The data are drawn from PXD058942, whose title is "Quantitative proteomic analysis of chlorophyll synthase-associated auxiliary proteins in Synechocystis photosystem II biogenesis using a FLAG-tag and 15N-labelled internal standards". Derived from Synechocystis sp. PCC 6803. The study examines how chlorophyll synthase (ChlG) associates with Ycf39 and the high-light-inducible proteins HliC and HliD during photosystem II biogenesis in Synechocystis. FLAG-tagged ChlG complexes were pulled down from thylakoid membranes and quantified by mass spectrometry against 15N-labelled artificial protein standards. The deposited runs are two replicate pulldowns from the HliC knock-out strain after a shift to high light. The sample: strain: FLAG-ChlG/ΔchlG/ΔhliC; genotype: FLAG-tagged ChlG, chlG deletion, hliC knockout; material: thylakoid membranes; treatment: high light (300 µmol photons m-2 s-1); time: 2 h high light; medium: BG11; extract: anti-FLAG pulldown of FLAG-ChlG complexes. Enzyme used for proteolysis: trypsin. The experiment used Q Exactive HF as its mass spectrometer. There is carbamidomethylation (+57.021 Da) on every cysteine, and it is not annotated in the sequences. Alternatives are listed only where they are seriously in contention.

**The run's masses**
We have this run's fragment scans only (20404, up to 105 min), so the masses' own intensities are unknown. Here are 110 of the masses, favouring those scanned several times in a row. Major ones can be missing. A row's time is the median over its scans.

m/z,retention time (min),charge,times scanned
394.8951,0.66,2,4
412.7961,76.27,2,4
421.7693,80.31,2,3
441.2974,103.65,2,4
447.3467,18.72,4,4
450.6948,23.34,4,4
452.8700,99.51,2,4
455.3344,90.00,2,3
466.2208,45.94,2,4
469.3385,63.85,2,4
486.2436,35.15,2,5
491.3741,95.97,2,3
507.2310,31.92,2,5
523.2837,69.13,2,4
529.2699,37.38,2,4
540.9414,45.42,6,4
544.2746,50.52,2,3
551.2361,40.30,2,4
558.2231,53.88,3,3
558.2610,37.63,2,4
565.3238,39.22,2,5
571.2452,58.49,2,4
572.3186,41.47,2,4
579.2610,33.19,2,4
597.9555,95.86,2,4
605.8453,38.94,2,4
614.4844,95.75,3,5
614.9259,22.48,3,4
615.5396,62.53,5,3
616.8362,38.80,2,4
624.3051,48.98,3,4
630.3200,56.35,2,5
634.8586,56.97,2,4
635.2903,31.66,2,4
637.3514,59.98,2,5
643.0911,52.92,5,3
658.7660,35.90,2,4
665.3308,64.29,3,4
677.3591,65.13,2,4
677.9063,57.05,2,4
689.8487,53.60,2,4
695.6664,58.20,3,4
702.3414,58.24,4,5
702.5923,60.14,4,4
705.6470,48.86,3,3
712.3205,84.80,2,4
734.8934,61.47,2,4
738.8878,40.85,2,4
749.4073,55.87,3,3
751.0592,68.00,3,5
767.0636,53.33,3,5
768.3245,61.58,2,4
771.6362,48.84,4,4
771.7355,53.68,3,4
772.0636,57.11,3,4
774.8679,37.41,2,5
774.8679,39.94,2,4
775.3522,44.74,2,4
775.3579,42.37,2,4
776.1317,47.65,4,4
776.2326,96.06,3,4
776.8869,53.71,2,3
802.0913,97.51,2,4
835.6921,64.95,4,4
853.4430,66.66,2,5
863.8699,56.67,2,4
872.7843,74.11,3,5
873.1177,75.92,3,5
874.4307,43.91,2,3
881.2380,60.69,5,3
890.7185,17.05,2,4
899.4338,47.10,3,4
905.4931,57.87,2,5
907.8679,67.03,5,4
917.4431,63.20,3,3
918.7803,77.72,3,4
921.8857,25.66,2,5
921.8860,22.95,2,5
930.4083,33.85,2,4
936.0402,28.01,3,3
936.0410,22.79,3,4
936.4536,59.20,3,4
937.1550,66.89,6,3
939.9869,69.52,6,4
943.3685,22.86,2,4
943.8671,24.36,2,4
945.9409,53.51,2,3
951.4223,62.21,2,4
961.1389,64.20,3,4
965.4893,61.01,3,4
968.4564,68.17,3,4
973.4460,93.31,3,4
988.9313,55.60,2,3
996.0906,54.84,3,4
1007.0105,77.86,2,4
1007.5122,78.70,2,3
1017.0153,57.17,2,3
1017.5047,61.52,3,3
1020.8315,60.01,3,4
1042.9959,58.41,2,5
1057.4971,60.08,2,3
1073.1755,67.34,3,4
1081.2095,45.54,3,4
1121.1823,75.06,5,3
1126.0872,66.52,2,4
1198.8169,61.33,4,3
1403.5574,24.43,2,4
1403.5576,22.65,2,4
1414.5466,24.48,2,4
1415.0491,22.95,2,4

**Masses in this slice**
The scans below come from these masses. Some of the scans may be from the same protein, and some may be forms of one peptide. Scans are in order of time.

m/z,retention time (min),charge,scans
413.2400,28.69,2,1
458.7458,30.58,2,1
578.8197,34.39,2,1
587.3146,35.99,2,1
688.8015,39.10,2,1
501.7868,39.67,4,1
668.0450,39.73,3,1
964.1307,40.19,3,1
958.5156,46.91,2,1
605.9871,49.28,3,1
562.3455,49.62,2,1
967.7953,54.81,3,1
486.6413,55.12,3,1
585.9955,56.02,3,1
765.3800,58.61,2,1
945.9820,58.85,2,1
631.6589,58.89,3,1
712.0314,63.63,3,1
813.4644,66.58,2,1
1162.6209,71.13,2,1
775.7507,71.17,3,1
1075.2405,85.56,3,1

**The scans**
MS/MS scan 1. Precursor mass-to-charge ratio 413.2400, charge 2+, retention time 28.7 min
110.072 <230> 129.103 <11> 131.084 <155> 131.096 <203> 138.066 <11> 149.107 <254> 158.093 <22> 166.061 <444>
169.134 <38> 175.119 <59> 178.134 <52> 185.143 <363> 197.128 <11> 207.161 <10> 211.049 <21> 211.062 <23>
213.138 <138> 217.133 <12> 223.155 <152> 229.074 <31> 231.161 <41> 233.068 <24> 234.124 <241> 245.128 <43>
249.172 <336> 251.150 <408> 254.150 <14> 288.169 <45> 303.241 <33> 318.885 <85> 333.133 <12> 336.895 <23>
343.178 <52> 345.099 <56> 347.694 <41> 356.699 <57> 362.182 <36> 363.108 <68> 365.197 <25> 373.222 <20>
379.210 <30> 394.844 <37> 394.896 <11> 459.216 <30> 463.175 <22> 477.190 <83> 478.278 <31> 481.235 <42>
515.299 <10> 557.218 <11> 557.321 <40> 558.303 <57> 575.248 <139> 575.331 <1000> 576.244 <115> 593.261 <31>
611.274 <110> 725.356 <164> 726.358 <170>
Peptide matches:
  IHPVGFR - 0.95
Source protein: Small ribosomal subunit protein uS3 (rpsC, P73314)
Identified fragments: y5+ = 575.33; b2+ = 251.15; Imm-H = 110.07; a2+ = 223.16; y1+ = 175.12; y6++ = 356.70; y5-NH3+ = 558.30; y5++ = 288.17; y3-NH3+ = 362.18; y4+ = 478.28; y3+ = 379.21; y1-NH3+ = 158.09; internal-PVG = 254.15

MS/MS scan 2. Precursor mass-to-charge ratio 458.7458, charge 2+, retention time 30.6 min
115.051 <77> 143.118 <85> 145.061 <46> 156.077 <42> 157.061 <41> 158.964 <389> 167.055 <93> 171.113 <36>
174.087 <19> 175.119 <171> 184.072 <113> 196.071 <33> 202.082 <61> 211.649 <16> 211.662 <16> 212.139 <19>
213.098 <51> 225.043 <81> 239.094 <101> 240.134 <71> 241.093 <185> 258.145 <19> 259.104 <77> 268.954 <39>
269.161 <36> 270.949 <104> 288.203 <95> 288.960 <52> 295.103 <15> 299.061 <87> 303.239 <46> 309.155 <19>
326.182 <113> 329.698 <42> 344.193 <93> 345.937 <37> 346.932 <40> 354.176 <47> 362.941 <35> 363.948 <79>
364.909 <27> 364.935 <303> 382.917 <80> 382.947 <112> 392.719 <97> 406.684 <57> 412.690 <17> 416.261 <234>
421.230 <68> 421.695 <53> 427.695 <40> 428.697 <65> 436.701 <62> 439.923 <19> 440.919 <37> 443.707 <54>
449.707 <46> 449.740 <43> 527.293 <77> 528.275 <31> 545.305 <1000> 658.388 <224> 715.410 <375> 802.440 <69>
Peptide matches:
  GGSGIEQLR - 0.99
Source protein: Small ribosomal subunit protein uS3 (rpsC, P73314)
Identified fragments: y4+ = 545.31; y6+ = 715.41; y3+ = 416.26; y5+ = 658.39; b4-H2O+ = 241.09; y1+ = 175.12; b3-H2O+ = 184.07; y7-H2O++ = 392.72; y2+ = 288.20; internal-GI-CO = 143.12; b4+ = 259.10; y4-H2O+ = 527.29; b2+ = 115.05; internal-SGI-H2O = 240.13; y7+ = 802.44; y8-H2O++ = 421.23; b3+ = 202.08; b5-H2O+ = 354.18; internal-GS = 145.06; precursor-H2O++ = 449.74; y5++ = 329.70; internal-GI = 171.11; y4-NH3+ = 528.28; a3+ = 174.09; internal-SGI = 258.15

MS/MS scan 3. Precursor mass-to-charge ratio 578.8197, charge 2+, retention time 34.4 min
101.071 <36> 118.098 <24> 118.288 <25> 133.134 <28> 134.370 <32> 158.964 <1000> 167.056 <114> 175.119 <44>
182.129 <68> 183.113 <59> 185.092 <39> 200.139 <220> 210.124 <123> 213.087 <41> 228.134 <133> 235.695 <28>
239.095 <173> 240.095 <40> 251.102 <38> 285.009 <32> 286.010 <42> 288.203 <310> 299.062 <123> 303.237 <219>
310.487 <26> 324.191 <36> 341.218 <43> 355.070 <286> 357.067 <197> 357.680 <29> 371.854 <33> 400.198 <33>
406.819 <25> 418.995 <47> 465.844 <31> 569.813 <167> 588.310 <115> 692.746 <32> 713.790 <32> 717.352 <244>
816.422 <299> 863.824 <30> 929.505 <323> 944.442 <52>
Peptide matches:
  QVIVEQGDIR - 0.99
Source protein: Magnesium-chelatase subunit ChlD (chlD, P72772)
Identified fragments: y8+ = 929.51; y2+ = 288.20; y7+ = 816.42; y6+ = 717.35; a2+ = 200.14; precursor-H2O++ = 569.81; b2+ = 228.13; b2-H2O+ = 210.12; y5+ = 588.31; y1+ = 175.12; b3+ = 341.22; a1+ = 101.07; b3-NH3+ = 324.19; y7-NH3++ = 400.20

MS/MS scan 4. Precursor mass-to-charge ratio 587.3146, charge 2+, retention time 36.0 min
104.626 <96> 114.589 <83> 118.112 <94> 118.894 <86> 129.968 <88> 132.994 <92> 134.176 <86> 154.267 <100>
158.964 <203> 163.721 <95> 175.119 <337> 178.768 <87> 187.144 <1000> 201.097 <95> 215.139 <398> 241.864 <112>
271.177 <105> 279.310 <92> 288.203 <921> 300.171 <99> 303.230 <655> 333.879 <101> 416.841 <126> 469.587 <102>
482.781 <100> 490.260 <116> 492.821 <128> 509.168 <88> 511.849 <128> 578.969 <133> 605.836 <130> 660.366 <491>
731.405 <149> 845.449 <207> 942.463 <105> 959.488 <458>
Peptide matches:
  TLNNAGISDIR - 0.99
Source protein: Small ribosomal subunit protein uS3 (rpsC, P73314)
Identified fragments: a2+ = 187.14; y2+ = 288.20; y6+ = 660.37; y9+ = 959.49; b2+ = 215.14; y1+ = 175.12; y8+ = 845.45; y7+ = 731.41; y4+ = 490.26; y9-NH3+ = 942.46; y2-NH3+ = 271.18

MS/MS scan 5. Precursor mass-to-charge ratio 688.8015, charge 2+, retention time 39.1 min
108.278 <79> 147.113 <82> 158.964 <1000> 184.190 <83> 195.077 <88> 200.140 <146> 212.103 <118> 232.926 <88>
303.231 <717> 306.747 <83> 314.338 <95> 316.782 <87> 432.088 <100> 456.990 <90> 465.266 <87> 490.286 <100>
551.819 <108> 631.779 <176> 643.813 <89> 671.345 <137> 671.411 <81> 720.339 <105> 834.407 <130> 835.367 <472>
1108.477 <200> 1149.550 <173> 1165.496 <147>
Peptide matches:
  NPGSWDDDTLEK - 0.99
Source protein: Magnesium-chelatase subunit ChlD (chlD, P72772)
Identified fragments: y7+ = 835.37; y9+ = 1108.48; y11++ = 631.78; y10+ = 1165.50; b2+ = 212.10; y6+ = 720.34; y4+ = 490.29; b2-NH3+ = 195.08; y1+ = 147.11

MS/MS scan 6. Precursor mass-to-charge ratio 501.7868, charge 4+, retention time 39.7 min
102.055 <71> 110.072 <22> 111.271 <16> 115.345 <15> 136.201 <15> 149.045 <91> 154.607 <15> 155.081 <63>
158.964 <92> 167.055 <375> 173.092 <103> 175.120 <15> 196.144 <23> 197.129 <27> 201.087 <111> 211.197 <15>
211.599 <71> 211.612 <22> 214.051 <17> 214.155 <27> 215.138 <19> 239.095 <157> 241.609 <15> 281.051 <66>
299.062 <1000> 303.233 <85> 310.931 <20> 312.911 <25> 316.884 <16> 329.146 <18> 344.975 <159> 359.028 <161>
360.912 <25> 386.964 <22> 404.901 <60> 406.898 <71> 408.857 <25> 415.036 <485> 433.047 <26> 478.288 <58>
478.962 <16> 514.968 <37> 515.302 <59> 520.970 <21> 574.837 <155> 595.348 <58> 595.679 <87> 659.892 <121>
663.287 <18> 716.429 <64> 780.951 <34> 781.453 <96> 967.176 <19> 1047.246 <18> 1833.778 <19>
Peptide matches:
  AEQIELGIHTARPGVVVGR as its M+2 isotope - 0.90
Source protein: Small ribosomal subunit protein uS3 (rpsC, P73314)
Identified fragments: y11++ = 574.84; y13++ = 659.89; b2+ = 201.09; a2+ = 173.09; y15++ isotope = 781.45; Imm-E = 102.06; y14++ = 716.43; y15++ = 780.95; Imm-H = 110.07; y15+++ = 520.97; b3+ = 329.15; y1+ = 175.12

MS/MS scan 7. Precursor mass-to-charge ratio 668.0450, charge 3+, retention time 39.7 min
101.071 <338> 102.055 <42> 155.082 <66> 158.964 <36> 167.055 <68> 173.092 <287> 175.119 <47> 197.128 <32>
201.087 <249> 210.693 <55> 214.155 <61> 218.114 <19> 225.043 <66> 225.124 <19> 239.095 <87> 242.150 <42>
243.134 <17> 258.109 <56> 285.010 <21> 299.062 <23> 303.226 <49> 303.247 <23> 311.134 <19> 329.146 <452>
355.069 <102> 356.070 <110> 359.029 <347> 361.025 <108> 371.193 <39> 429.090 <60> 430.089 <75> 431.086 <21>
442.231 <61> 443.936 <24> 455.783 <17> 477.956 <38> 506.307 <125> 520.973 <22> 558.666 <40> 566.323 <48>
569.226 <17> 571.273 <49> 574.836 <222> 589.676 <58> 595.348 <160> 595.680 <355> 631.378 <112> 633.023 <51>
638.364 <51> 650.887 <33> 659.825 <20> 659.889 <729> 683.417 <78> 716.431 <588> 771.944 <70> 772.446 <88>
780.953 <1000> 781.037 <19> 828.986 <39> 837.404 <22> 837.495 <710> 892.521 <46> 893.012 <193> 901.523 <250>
Peptide matches:
  AEQIELGIHTARPGVVVGR - 0.99
Source protein: Small ribosomal subunit protein uS3 (rpsC, P73314)
Identified fragments: y15++ = 780.95; y13++ = 659.89; y16++ = 837.50; y14++ = 716.43; b3+ = 329.15; Imm-Q = 101.07; a2+ = 173.09; y17++ = 901.52; b2+ = 201.09; y11++ = 574.84; y17-NH3++ = 893.01; y10++ = 506.31; y12++ = 631.38; y15-NH3++ = 772.45; y7+ = 683.42; y15-H2O++ = 771.94; internal-PG = 155.08; internal-QI-CO = 214.16; b4+ = 442.23; internal-EQ = 258.11; b5+ = 571.27; y11-NH3++ = 566.32; y1+ = 175.12; y17-H2O++ = 892.52; Imm-E = 102.06; internal-QI = 242.15; y16+++ = 558.67; internal-EQI = 371.19; y16-NH3++ = 828.99; y13-H2O++ = 650.89; b3-H2O+ = 311.13; internal-IE-H2O = 225.12; internal-IE = 243.13; y9++ = 455.78

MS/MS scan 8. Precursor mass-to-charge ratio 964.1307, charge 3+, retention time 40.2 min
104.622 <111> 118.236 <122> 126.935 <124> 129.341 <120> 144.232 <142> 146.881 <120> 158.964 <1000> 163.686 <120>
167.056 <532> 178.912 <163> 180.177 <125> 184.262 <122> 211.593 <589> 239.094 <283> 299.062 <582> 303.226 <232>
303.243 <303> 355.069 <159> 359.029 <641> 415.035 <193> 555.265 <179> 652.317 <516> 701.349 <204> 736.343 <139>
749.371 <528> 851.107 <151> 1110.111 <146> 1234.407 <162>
Peptide matches:
  SVLM[Oxidation]DNPPPPEQAPPPPPPPQNQDEGK as its M+1 isotope - 0.60
Source protein: Magnesium-chelatase subunit ChlD (chlD, P72772), if the peptide is right
Identified fragments: y14++ = 749.37; y12++ = 652.32; y10++ = 555.27

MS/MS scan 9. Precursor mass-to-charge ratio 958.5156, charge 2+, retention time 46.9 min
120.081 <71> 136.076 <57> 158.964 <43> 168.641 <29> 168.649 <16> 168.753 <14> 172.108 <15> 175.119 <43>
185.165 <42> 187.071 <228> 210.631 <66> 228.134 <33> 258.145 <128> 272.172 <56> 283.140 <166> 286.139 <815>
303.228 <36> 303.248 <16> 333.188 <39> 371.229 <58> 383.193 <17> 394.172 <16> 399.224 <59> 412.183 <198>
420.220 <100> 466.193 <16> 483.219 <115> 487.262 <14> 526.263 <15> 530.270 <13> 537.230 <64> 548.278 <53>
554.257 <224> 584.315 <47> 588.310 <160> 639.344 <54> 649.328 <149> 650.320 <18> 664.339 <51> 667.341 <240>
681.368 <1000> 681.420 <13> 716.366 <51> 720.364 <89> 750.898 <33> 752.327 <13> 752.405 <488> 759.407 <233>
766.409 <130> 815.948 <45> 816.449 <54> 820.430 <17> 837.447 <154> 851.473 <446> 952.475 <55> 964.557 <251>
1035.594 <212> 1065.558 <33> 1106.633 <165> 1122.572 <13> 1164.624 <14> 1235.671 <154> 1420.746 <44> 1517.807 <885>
Peptide matches:
  GEVIPGQEAAIVAPPSQPR - 0.99
Source protein: Small ribosomal subunit protein uS3 (rpsC, P73314)
Identified fragments: y15+ = 1517.81; b3+ = 286.14; y7+ = 752.41; y8+ = 851.47; y9+ = 964.56; y15++ = 759.41; b2+ = 187.07; internal-PGQEAA = 554.26; y10+ = 1035.59; internal-PGQE = 412.18; internal-PGQ = 283.14; y11+ = 1106.63; b13+ = 1235.67; a3+ = 258.15; internal-PGQEA = 483.22; b4+ = 399.22; a4+ = 371.23; y2+ = 272.17; b10+ = 952.48; y16++ isotope = 816.45; y5+ = 584.32; y16++ = 815.95; y14+ = 1420.75; y1+ = 175.12; b11+ = 1065.56; y15-NH3++ = 750.90; y4+ = 487.26; b12+ = 1164.62

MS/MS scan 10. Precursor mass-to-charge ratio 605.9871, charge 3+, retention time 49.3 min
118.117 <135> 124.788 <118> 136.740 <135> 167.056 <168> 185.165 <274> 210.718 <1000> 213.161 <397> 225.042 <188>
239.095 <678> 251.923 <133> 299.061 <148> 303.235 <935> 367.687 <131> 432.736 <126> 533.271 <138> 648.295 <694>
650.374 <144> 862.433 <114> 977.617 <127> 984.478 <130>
Peptide matches:
  VLVNGAELGTTIDAESAR - 0.60
Source protein: ATP synthase epsilon chain (atpC, P26533), if the peptide is right
Identified fragments: y6+ = 648.30; b2+ = 213.16; a2+ = 185.17; y5+ = 533.27; y8+ = 862.43

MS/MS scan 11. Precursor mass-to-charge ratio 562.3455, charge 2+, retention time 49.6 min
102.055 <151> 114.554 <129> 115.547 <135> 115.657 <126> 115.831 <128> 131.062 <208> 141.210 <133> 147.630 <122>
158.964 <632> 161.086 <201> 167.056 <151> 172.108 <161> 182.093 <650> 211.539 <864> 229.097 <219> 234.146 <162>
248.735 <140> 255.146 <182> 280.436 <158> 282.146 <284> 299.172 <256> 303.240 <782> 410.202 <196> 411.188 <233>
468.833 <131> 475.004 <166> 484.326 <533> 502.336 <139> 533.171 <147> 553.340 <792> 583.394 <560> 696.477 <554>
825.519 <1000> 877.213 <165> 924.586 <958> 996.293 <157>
Peptide matches:
  QAVELVIVPR - 0.99
Source protein: Magnesium-chelatase subunit ChlD (chlD, P72772)
Identified fragments: y7+ = 825.52; y8+ = 924.59; precursor-H2O++ = 553.34; b2-H2O+ = 182.09; y5+ = 583.39; y6+ = 696.48; y4+ = 484.33; b3-NH3+ = 282.15; b3+ = 299.17; b4-NH3+ = 411.19; b4-H2O+ = 410.20; y2-NH3+ = 255.15; a2+ = 172.11; Imm-E = 102.06

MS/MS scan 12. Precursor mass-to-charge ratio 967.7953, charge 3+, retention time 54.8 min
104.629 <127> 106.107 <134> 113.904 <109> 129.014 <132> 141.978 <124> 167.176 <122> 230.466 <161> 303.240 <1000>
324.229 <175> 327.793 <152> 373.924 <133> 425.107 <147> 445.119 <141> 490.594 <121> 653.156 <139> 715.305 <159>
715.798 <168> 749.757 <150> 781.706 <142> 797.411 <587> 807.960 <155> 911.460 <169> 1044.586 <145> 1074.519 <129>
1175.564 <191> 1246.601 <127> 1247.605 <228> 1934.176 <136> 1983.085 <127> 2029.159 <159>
Peptide matches:
  EGM[Oxidation]SFQHPCQPLLIATYNPEEGPLR as its M+1 isotope - 0.60
Source protein: Magnesium-chelatase subunit ChlD (chlD, P72772), if the peptide is right
Identified fragments: y7+ = 797.41; y11+ isotope = 1247.61; y10+ = 1175.56; internal-PLL = 324.23; y8+ = 911.46; y9+ = 1074.52; y11+ = 1246.60

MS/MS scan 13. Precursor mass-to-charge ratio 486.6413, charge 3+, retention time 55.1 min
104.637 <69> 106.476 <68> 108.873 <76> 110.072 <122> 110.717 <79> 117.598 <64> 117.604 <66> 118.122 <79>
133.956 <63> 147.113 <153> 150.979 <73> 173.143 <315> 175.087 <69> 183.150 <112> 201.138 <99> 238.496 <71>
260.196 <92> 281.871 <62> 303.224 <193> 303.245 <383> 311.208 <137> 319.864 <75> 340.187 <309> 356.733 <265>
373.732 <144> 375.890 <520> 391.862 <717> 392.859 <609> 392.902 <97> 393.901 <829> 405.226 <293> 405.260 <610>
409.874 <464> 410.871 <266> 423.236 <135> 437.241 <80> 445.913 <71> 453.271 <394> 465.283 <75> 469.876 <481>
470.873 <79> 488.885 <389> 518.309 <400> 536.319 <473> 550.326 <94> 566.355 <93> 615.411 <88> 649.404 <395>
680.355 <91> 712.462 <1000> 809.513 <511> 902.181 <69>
Peptide matches:
  AIHTLLPPIEIIK - 0.99
Source protein: Magnesium-chelatase subunit ChlD (chlD, P72772)
Identified fragments: y6+ = 712.46; y7++ = 405.26; y7+ = 809.51; b5+ = 536.32; b5-H2O+ = 518.31; b6+ = 649.40; internal-PIEI = 453.27; internal-PIE = 340.19; b4-H2O+ = 405.23; y6++ = 356.73; y1+ = 147.11; b7++ = 373.73; b4+ = 423.24; Imm-H = 110.07; internal-PPIEI = 550.33; internal-PIEII = 566.36; y2+ = 260.20; y5+ = 615.41; internal-PPIE = 437.24; internal-IHTL = 465.28

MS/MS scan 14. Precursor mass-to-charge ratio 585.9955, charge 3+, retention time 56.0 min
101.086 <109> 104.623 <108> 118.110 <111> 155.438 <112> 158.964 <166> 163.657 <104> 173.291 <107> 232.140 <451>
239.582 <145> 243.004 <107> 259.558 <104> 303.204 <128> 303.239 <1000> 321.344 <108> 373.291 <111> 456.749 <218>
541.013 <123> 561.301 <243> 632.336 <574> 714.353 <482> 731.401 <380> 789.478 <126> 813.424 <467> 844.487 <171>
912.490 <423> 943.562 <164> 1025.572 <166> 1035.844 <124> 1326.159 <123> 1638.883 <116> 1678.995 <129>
Peptide matches:
  RSGDIGQVVIVAITDGR - 0.90
Source protein: Magnesium-chelatase subunit ChlD (chlD, P72772)
Identified fragments: y6+ = 632.34; b7+ = 714.35; b8+ = 813.42; y2+ = 232.14; b9+ = 912.49; y7+ = 731.40; y5+ = 561.30; b9++ = 456.75; y8+ = 844.49; b10+ = 1025.57; y9+ = 943.56

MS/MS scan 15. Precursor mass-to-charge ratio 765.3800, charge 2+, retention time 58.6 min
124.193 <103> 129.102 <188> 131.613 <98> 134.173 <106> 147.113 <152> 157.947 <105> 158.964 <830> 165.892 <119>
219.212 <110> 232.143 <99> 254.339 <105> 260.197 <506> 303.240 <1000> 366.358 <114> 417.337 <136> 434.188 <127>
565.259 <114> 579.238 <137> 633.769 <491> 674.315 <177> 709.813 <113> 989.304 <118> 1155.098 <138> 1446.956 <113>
Peptide matches: not identified

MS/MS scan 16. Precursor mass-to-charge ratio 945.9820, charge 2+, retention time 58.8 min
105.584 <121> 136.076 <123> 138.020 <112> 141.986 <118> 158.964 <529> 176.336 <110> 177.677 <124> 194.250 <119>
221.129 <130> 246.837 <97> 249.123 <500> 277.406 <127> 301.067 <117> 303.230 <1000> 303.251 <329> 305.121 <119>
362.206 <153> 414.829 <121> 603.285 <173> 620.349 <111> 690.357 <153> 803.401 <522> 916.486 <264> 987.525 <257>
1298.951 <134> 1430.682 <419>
Peptide matches:
  TFLVDQAEAISLANENR - 0.90
Source protein: Sll1390 protein (sll1390, P74145)
Identified fragments: y7+ = 803.40; b2+ = 249.12; y13+ = 1430.68; y8+ = 916.49; y9+ = 987.53; y5+ = 603.29; b3+ = 362.21; a2+ = 221.13

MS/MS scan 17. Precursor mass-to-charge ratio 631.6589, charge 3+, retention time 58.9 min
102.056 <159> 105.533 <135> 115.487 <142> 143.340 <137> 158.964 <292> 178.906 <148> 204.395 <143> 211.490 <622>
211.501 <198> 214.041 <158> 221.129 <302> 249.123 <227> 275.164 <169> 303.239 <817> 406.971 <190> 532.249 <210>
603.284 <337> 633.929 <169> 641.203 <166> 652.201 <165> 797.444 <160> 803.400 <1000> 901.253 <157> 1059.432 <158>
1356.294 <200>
Peptide matches:
  TFLVDQAEAISLANENR as its M+2 isotope - 0.90
Source protein: Sll1390 protein (sll1390, P74145)
Identified fragments: y7+ = 803.40; y5+ = 603.28; a2+ = 221.13; b2+ = 249.12; y4+ = 532.25; Imm-E = 102.06

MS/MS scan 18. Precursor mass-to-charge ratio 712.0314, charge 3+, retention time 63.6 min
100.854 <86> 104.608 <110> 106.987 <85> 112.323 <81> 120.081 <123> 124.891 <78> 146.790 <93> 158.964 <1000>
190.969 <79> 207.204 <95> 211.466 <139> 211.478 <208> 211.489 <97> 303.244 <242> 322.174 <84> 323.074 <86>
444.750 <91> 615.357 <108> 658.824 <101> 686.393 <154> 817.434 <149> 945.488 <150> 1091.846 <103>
Peptide matches:
  DKAPSAQETFLQMAQAAGLR as its M+1 isotope - 0.60
Source protein: Protein translocase subunit SecY (secY, P77964), if the peptide is right
Identified fragments: y7+ = 686.39; y9+ = 945.49; y8+ = 817.43; Imm-F = 120.08; y6+ = 615.36; b12++ = 658.82

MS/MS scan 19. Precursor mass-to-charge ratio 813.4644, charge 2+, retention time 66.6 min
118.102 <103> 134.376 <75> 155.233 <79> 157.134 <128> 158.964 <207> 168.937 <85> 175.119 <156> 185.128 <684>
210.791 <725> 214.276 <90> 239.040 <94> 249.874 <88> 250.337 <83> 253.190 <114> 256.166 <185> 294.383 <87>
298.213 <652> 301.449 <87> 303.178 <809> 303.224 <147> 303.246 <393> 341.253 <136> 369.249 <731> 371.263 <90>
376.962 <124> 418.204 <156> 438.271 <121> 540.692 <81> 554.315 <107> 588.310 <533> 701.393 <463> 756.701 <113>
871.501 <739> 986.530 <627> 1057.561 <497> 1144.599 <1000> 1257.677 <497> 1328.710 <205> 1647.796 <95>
Peptide matches:
  IAIALSADGILGLDQR - 0.99
Source protein: Magnesium-chelatase subunit ChlD (chlD, P72772)
Identified fragments: y11+ = 1144.60; y2+ = 303.18; y8+ = 871.50; b4+ = 369.25; b2+ = 185.13; b3+ = 298.21; y9+ = 986.53; y5+ = 588.31; y10+ = 1057.56; y12+ = 1257.68; y6+ = 701.39; y13+ = 1328.71; internal-AIA = 256.17; y1+ = 175.12; y3+ = 418.20; a4+ = 341.25; a2+ = 157.13

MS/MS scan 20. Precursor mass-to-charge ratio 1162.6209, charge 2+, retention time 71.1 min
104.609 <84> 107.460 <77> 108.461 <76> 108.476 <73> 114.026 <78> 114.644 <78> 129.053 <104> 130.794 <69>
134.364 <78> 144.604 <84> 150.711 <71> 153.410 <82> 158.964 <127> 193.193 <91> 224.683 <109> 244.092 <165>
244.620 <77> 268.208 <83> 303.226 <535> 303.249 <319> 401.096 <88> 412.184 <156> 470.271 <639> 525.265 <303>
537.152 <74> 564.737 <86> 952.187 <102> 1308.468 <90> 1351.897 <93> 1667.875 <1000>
Peptide matches:
  DQVSLIPFQGENAEVLLPPTR as its M+1 isotope - 0.60
Source protein: Magnesium-chelatase subunit ChlD (chlD, P72772), if the peptide is right
Identified fragments: y15+ = 1667.88; y4+ = 470.27; b5-H2O+ = 525.27; b2+ = 244.09; b4-H2O+ = 412.18

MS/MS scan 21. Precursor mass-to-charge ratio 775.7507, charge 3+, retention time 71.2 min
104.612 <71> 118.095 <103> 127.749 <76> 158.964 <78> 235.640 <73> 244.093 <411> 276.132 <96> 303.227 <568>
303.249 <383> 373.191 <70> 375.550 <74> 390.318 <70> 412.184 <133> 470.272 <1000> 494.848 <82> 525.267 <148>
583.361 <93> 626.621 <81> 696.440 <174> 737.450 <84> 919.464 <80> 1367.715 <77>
Peptide matches:
  DQVSLIPFQGENAEVLLPPTR as its M+2 isotope - 0.60
Source protein: Magnesium-chelatase subunit ChlD (chlD, P72772), if the peptide is right
Identified fragments: y4+ = 470.27; b2+ = 244.09; y6+ = 696.44; b5-H2O+ = 525.27; b4-H2O+ = 412.18; internal-FQ = 276.13; y5+ = 583.36; y4++ = 235.64

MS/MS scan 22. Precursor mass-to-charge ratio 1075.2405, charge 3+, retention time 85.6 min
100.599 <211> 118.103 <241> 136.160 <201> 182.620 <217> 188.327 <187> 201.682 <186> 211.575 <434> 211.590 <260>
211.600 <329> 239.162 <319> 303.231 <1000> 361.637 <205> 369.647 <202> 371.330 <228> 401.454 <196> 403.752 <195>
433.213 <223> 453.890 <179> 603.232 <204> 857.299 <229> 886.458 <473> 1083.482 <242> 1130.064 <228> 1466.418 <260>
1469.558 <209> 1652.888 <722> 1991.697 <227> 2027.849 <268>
Peptide matches:
  FADVPLDQLETQVIPAPFIQIPLGVTEDR as its M+2 isotope - 0.55
Source protein: Magnesium-chelatase subunit ChlD (chlD, P72772), if the peptide is right
Identified fragments: y15+ = 1652.89; y8+ = 886.46; b4+ = 433.21

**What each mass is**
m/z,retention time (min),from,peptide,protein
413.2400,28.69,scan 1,IHPVGFR,rpsC
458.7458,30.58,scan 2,GGSGIEQLR,rpsC
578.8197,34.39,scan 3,QVIVEQGDIR,chlD
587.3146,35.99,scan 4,TLNNAGISDIR,rpsC
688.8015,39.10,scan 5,NPGSWDDDTLEK,chlD
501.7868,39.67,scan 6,AEQIELGIHTARPGVVVGR as its M+2 isotope,rpsC
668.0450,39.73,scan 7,AEQIELGIHTARPGVVVGR,rpsC
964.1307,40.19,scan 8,SVLM[Oxidation]DNPPPPEQAPPPPPPPQNQDEGK as its M+1 isotope (uncertain),"chlD, if the peptide is right"
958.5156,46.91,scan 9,GEVIPGQEAAIVAPPSQPR,rpsC
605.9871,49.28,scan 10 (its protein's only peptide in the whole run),VLVNGAELGTTIDAESAR (uncertain),"atpC, if the peptide is right (rests on one peptide)"
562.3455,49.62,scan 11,QAVELVIVPR,chlD
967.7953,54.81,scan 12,EGM[Oxidation]SFQHPCQPLLIATYNPEEGPLR as its M+1 isotope (uncertain),"chlD, if the peptide is right"
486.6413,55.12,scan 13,AIHTLLPPIEIIK,chlD
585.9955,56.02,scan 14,RSGDIGQVVIVAITDGR,chlD
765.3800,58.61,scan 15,unknown,-
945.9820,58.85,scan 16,TFLVDQAEAISLANENR,Sll1390 protein (P74145)
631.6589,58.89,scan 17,TFLVDQAEAISLANENR as its M+2 isotope,Sll1390 protein (P74145)
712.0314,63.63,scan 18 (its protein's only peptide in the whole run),DKAPSAQETFLQMAQAAGLR as its M+1 isotope (uncertain),"secY, if the peptide is right (rests on one peptide)"
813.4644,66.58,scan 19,IAIALSADGILGLDQR,chlD
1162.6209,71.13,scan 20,DQVSLIPFQGENAEVLLPPTR as its M+1 isotope (uncertain),"chlD, if the peptide is right"
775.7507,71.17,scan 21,DQVSLIPFQGENAEVLLPPTR as its M+2 isotope (uncertain),"chlD, if the peptide is right"
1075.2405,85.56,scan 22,FADVPLDQLETQVIPAPFIQIPLGVTEDR as its M+2 isotope (uncertain),"chlD, if the peptide is right"

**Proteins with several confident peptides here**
- Scans 1, 2, 4, 6, 7 and 9: 5 peptides of Small ribosomal subunit protein uS3 (rpsC, P73314). These scans cover residues 5-11, 46-56, 61-88 and 207-225 of its 240 residues.
- Scans 3, 5, 11, 13, 14 and 19: 6 peptides of Magnesium-chelatase subunit ChlD (chlD, P72772). These scans cover residues 55-67, 77-88, 209-224, 317-326, 461-470 and 572-588 of its 676 residues. Scans 8, 12, 20, 21 and 22 may belong here too.